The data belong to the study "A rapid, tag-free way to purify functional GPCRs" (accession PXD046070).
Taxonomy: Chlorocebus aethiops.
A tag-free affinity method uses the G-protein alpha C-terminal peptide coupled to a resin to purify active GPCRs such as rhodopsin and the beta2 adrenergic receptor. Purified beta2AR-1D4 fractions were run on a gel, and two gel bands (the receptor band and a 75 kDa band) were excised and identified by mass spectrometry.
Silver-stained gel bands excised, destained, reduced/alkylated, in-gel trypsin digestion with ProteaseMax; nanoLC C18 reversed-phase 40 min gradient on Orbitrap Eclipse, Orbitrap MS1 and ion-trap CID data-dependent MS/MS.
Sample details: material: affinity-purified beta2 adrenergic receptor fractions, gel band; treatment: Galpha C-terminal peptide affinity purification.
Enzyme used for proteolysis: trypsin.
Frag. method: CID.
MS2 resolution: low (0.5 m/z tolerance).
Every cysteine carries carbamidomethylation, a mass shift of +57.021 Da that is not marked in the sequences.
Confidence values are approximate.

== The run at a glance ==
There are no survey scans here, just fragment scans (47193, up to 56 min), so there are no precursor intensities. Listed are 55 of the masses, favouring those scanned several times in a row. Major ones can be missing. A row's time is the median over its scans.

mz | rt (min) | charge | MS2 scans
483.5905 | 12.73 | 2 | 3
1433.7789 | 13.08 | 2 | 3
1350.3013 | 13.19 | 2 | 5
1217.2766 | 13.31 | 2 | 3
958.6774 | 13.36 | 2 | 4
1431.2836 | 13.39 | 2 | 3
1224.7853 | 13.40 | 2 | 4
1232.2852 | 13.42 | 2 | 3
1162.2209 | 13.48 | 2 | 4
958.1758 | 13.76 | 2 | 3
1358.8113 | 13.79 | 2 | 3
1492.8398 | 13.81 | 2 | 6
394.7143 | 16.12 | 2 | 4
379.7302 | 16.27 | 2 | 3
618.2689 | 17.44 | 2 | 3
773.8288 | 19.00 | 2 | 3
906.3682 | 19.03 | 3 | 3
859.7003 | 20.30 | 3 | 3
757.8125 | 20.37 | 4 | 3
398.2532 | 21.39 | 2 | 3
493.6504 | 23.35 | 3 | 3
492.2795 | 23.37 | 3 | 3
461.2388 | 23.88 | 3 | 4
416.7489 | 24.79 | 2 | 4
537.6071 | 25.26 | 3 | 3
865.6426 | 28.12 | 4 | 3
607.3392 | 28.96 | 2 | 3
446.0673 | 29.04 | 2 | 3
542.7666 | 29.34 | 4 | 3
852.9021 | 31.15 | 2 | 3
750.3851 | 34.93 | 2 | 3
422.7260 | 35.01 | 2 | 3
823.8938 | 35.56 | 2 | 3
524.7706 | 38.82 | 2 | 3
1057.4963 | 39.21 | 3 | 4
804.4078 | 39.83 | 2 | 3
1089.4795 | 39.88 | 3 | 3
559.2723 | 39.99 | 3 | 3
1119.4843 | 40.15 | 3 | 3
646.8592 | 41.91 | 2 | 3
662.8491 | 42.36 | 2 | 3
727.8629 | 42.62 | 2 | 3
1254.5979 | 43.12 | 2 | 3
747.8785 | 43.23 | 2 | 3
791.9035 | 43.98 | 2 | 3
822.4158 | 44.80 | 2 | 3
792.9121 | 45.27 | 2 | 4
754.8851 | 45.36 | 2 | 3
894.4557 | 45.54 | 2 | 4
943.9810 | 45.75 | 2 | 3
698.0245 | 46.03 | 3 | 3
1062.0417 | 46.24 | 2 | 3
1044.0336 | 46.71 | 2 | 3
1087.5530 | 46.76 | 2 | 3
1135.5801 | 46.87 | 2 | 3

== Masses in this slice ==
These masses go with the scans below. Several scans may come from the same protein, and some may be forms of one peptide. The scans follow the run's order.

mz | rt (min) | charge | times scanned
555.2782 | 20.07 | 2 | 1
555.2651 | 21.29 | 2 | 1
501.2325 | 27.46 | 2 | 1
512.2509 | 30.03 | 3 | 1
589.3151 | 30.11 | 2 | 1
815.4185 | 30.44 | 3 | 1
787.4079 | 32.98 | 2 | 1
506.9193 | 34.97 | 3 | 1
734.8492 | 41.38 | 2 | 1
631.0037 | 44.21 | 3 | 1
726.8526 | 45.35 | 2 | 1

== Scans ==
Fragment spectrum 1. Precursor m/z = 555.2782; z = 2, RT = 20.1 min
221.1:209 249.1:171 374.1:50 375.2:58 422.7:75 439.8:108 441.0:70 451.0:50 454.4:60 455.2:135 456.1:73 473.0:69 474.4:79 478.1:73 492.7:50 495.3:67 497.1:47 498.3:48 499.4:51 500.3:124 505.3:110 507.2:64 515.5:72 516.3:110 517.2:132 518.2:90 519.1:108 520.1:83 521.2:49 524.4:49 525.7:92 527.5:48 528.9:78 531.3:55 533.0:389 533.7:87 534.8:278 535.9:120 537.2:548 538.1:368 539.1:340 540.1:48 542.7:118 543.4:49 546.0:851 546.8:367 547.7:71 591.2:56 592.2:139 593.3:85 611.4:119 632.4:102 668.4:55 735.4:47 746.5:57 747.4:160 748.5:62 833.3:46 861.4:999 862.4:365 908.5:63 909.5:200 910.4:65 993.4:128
Fragment ions:
375.2  y3 +VEK
474.4  y4 +V
632.4  y6 +GT
747.4  y7 +D
861.4  y8 +N
249.1  b2 +TF
478.1  b4 +ND
735.4  b7 +GTV
517.2  b5-H2O
221.1  a2
507.2  a5
546.0  parent-H2O^2
748.5  y7 iso1
862.4  y8 iso1
Rank 1: TFNDGTVVEK
Match confidence: 98%
Other contenders: none close
Source protein: Carboxypeptidase (CPVL, A0A0D9RPG1, Chlorocebus sabaeus)

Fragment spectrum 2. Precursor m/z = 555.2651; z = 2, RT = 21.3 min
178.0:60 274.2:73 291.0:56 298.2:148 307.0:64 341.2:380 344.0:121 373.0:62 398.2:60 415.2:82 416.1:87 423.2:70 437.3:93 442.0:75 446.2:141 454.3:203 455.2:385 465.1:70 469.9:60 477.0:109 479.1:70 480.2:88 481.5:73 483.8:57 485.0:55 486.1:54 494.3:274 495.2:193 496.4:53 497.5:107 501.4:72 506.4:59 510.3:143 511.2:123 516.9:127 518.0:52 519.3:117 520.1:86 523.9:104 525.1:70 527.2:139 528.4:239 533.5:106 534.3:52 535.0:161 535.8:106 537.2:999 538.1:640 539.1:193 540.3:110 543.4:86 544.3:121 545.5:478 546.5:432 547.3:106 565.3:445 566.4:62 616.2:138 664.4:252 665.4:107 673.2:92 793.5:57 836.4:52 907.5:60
Fragment ions:
274.2  y2 +VR
437.3  y3 +Y
494.3  y4 +G
565.3  y5 +A
664.4  y6 +V
793.5  y7 +E
907.5  y8 +N
454.3  y8^2
446.2  b4
616.2  b6 +VA
673.2  b7 +G
836.4  b8 +Y
527.2  b5-H2O
566.4  y5 iso1
665.4  y6 iso1
Rank 1: SDNEVAGYVR
Match confidence: 99%
Other contenders: none close
Source protein: Carboxypeptidase (CPVL, A0A0D9RPG1, Chlorocebus sabaeus)

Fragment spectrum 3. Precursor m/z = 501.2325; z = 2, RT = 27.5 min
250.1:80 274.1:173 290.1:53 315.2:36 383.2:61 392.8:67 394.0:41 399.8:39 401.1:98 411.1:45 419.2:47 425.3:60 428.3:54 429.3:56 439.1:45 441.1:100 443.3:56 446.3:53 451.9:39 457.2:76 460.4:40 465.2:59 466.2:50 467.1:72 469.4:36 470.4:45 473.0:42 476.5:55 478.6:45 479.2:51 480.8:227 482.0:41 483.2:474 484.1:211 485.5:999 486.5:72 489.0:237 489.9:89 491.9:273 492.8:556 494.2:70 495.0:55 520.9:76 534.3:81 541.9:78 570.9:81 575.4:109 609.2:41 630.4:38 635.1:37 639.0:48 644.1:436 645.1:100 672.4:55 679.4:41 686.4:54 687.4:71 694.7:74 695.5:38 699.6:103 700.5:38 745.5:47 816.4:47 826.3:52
Fragment ions: -
Rank 1: unknown

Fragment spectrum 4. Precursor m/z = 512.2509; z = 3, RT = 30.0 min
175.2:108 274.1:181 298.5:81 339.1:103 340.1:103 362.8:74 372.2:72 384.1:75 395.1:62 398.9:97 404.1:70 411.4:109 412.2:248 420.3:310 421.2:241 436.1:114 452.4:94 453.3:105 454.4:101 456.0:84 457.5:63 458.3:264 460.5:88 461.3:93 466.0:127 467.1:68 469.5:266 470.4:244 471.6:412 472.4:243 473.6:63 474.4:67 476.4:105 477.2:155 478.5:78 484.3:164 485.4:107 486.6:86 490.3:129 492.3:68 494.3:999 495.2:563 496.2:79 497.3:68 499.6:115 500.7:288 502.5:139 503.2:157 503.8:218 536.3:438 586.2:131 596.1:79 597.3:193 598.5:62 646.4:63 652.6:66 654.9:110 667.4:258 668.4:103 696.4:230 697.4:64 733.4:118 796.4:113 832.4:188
Fragment ions:
175.2  y1 +R
436.1  y3 +M[Oxidation]N
596.1  y4 +C
362.8  y5^2 +Q
420.3  y6^2 +D
654.9  y10^2
484.3  b4
597.3  b5 +I
696.4  b6 +V
598.5  b5 iso1
697.4  b6 iso1
Rank 1: LLQEIVDQCM[Oxidation]NR
Match confidence: 99%
Other contenders: none close
Source protein: Serine palmitoyltransferase 1 (SPTLC1, A0A0D9R4I0, Chlorocebus sabaeus)

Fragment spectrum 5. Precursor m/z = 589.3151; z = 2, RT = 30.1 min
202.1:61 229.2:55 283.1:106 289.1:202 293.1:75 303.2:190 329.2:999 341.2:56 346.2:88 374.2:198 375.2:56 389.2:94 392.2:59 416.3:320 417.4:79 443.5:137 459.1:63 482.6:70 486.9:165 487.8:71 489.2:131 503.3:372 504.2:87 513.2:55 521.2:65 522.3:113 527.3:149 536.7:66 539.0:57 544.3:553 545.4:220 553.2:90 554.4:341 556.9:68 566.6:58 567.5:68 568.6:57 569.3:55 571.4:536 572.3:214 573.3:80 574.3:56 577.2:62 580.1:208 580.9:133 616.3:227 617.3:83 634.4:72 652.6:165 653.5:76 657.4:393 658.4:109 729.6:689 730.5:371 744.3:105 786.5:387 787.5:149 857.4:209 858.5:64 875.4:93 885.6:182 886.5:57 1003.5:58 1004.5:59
Fragment ions:
303.2  y2 +QR
416.3  y3 +L
544.3  y4 +Q
657.4  y5 +L
329.2  y5^2
786.5  y6 +E
885.6  y7 +V
443.5  y7^2
293.1  b2 +EY
392.2  b3 +V
521.2  b4 +E
634.4  b5 +L
875.4  b7 +QL
1003.5  b8 +Q
527.3  y4-NH3
374.2  b3-H2O
503.3  b4-H2O
616.3  b5-H2O
744.3  b6-H2O
857.4  b7-H2O
580.1  parent-H2O^2
417.4  y3 iso1
504.2  b4-H2O iso1
545.4  y4 iso1
617.3  b5-H2O iso1
658.4  y5 iso1
787.5  y6 iso1
886.5  y7 iso1
Rank 1: EYVELQLQR
Match confidence: 99%
Other contenders: none close
Source protein: Thioredoxin domain-containing protein 5 (TXNDC5, A0A0D9R4Z6, Chlorocebus sabaeus)

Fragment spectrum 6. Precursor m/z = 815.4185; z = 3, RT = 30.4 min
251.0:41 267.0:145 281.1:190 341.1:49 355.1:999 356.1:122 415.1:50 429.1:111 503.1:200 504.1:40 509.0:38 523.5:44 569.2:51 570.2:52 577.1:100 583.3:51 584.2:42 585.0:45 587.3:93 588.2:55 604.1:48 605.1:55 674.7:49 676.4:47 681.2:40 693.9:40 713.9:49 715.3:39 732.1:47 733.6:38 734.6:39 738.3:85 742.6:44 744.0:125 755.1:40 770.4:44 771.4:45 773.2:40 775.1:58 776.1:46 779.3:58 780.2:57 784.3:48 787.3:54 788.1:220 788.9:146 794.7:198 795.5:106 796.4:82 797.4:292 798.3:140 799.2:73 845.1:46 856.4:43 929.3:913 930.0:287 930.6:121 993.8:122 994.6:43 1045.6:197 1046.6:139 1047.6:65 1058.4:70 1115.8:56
Fragment ions:
794.7  y14^2
845.1  y15^2 +T
929.3  y17^2 +PA
993.8  y18^2 +E
744.0  y20^3 +NE
587.3  b5
856.4  b8 +PAT
569.2  b5-H2O
738.3  b7-NH3
Rank 1: TLNEEPATPEPEVEPPRAPELK as its M+1 isotope
Match confidence: 85%
Other contenders: none close
Source protein: Thioredoxin domain-containing protein 5 (TXNDC5, A0A0D9R4Z6, Chlorocebus sabaeus)

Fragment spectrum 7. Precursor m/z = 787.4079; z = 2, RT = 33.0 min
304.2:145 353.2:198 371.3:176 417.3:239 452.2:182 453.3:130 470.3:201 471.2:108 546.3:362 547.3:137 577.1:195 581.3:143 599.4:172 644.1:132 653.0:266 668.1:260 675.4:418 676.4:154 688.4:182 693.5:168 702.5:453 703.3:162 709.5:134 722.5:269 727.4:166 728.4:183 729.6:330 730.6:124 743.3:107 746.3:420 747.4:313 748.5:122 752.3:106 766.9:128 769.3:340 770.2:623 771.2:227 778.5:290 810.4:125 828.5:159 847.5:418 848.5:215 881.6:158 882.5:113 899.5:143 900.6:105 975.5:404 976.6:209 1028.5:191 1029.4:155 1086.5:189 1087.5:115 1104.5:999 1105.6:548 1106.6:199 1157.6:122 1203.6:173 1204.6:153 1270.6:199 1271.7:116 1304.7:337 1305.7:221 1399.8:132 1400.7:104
Fragment ions:
304.2  y2 +ER
417.3  y3 +L
546.3  y4 +E
675.4  y5 +E
746.3  y6 +A
847.5  y7 +T
975.5  y8 +Q
1104.5  y9 +E
1203.6  y10 +V
1304.7  y11 +T
653.0  y11^2
702.5  y12^2 +V
371.3  b4
470.3  b5 +V
599.4  b6 +E
727.4  b7 +Q
828.5  b8 +T
899.5  b9 +A
1028.5  b10 +E
1157.6  b11 +E
1270.6  b12 +L
1399.8  b13 +E
728.4  y6-H2O
1086.5  y9-H2O
353.2  b4-H2O
452.2  b5-H2O
581.3  b6-H2O
709.5  b7-H2O
810.4  b8-H2O
881.6  b9-H2O
778.5  parent-H2O^2
547.3  y4 iso1
676.4  y5 iso1
848.5  y7 iso1
882.5  b9-H2O iso1
900.6  b9 iso1
976.6  y8 iso1
1029.4  b10 iso1
1105.6  y9 iso1
1204.6  y10 iso1
1271.7  b12 iso1
1305.7  y11 iso1
1400.7  b13 iso1
Rank 1: VAVTVEQTAEELER
Match confidence: 99%
Other contenders: none close
Source protein: Serine palmitoyltransferase 1 (SPTLC1, A0A0D9R4I0, Chlorocebus sabaeus)

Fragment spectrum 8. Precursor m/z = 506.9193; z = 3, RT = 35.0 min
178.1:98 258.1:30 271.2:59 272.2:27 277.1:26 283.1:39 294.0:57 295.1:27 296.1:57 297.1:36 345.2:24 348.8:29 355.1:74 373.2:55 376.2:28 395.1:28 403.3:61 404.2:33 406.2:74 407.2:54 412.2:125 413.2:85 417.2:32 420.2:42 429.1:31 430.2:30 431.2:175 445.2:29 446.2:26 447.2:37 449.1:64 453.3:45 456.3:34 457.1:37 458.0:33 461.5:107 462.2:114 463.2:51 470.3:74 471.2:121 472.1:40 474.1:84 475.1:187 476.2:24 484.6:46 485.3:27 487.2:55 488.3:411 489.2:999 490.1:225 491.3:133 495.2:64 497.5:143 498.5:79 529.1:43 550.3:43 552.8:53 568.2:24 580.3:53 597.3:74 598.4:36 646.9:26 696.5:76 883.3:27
Relative to scan 4, the neutral mass is about 15.99 Da lighter. Recurring here: scan 4's b5 and b6. Shifted by that mass, divided by the ion's charge: scan 4's y3 to 420.2, y6^2 to 412.2, y10^2 to 646.9.
Fragment ions:
420.2  y3 +MNR
412.2  y6^2 +DQC
646.9  y10^2
178.1  b3^2 +LLQ
597.3  b5 +EI
696.5  b6 +V
461.5  b8-H2O^2 or y7^2
598.4  b5 iso1
Rank 1: LLQEIVDQCMNR
Match confidence: 90%
Other contenders: none close
Source protein: Serine palmitoyltransferase 1 (SPTLC1, A0A0D9R4I0, Chlorocebus sabaeus)

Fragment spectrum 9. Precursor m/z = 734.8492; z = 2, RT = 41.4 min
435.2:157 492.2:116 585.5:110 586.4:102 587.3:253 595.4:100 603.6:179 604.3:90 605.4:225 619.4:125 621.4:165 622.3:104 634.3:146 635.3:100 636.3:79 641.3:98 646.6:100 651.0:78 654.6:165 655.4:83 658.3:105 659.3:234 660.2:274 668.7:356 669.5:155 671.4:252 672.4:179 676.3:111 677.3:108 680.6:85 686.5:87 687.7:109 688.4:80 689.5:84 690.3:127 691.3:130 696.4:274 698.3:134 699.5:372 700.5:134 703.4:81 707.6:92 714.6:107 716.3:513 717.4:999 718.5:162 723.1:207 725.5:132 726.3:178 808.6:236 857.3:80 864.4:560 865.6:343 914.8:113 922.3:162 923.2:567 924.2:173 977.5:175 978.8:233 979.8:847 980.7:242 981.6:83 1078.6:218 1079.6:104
Fragment ions:
435.2  y3 +M[Oxidation]LR
621.4  y4 +W
864.4  y6 +EN
977.5  y7 +L
1078.6  y8 +T
492.2  b4
605.4  b5 +L
587.3  b5-H2O
716.3  b6-H2O
865.6  y6 iso1
1079.6  y8 iso1
Rank 1: DFQTLENWM[Oxidation]LR
Match confidence: 99%
Other contenders: none close
Source protein: Thioredoxin domain-containing protein 5 (TXNDC5, A0A0D9R4Z6, Chlorocebus sabaeus)

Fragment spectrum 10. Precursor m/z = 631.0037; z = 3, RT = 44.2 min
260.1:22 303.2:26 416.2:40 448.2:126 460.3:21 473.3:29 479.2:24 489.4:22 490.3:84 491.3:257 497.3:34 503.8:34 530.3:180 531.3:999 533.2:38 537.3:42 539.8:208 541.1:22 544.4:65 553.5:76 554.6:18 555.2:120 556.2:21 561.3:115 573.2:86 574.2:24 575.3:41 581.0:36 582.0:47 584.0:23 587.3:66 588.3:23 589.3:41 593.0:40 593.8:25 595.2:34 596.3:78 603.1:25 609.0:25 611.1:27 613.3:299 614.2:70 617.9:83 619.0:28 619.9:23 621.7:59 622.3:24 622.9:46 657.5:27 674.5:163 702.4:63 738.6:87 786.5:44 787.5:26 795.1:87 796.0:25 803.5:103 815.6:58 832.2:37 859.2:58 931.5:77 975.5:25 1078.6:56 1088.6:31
Relative to scan 5, this peptide measures about 713.37 Da heavier. Shared peaks include scan 5's y2, y3, y4, y5 and y6.
Fragment ions:
303.2  y2 +QR
416.2  y3 +L
544.4  y4 +Q
657.5  y5 +L
786.5  y6 +E
589.3  y9^2 +EYV
555.2  y13^3
503.8  b8^2
617.9  b10^2 +VE
674.5  b11^2 +L
738.6  b12^2 +Q
795.1  b13^2 +L
530.3  a5
787.5  y6 iso1
Rank 1: DLESLREYVELQLQR
Match confidence: 99%
Other contenders: none close
Source protein: Thioredoxin domain-containing protein 5 (TXNDC5, A0A0D9R4Z6, Chlorocebus sabaeus)

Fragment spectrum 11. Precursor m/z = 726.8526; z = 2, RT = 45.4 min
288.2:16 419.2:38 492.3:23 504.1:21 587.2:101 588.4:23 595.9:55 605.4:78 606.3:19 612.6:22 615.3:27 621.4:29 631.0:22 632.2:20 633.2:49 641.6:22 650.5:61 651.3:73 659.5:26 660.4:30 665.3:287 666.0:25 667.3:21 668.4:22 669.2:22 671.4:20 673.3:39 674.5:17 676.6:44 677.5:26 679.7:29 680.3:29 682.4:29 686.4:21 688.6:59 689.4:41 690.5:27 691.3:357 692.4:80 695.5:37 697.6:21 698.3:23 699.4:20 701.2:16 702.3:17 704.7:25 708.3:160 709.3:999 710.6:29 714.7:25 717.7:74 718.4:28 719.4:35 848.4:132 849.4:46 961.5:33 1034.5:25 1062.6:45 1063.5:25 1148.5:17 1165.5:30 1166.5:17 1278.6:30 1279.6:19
Compared with scan 9, this peptide measures about 15.99 Da lighter. The peaks in common include scan 9's b4. Moved by the same mass: scan 9's y3 to 419.2, y7 to 961.5, y8 to 1062.6.
Fragment ions:
288.2  y2 +LR
419.2  y3 +M
719.4  y5 +NW
961.5  y7 +LE
1062.6  y8 +T
595.9  y9^2 +Q
492.3  b4
1034.5  b8
1165.5  b9 +M
1278.6  b10 +L
1148.5  b9-NH3
848.4  y6 or b7
1063.5  y8 iso1
1166.5  b9 iso1
1279.6  b10 iso1
Rank 1: DFQTLENWMLR
Match confidence: 99%
Other contenders: none close
Source protein: Thioredoxin domain-containing protein 5 (TXNDC5, A0A0D9R4Z6, Chlorocebus sabaeus)

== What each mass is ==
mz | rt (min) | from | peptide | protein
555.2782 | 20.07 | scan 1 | TFNDGTVVEK | CPVL
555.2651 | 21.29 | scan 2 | SDNEVAGYVR | CPVL
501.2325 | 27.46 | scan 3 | unknown | -
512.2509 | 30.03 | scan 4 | LLQEIVDQCM[Oxidation]NR | SPTLC1
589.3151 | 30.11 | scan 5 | EYVELQLQR | TXNDC5
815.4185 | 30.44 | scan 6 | TLNEEPATPEPEVEPPRAPELK as its M+1 isotope | TXNDC5
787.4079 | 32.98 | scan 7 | VAVTVEQTAEELER | SPTLC1
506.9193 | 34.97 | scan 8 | LLQEIVDQCMNR | SPTLC1
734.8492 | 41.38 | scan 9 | DFQTLENWM[Oxidation]LR | TXNDC5
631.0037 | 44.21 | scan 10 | DLESLREYVELQLQR | TXNDC5
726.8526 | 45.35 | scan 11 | DFQTLENWMLR | TXNDC5

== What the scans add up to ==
- Scans 1 and 2: 2 peptides of Carboxypeptidase (CPVL, A0A0D9RPG1, Chlorocebus sabaeus). These scans cover residues 348-357 and 424-433 of its 476 residues.
- Scans 4, 7 and 8: 2 peptides of Serine palmitoyltransferase 1 (SPTLC1, A0A0D9R4I0, Chlorocebus sabaeus). These scans cover residues 411-422 and 446-459 of its 473 residues.
- Scans 5, 6, 9, 10 and 11: 4 peptides of Thioredoxin domain-containing protein 5 (TXNDC5, A0A0D9R4Z6, Chlorocebus sabaeus). These scans cover residues 87-119 and 213-227 of its 363 residues.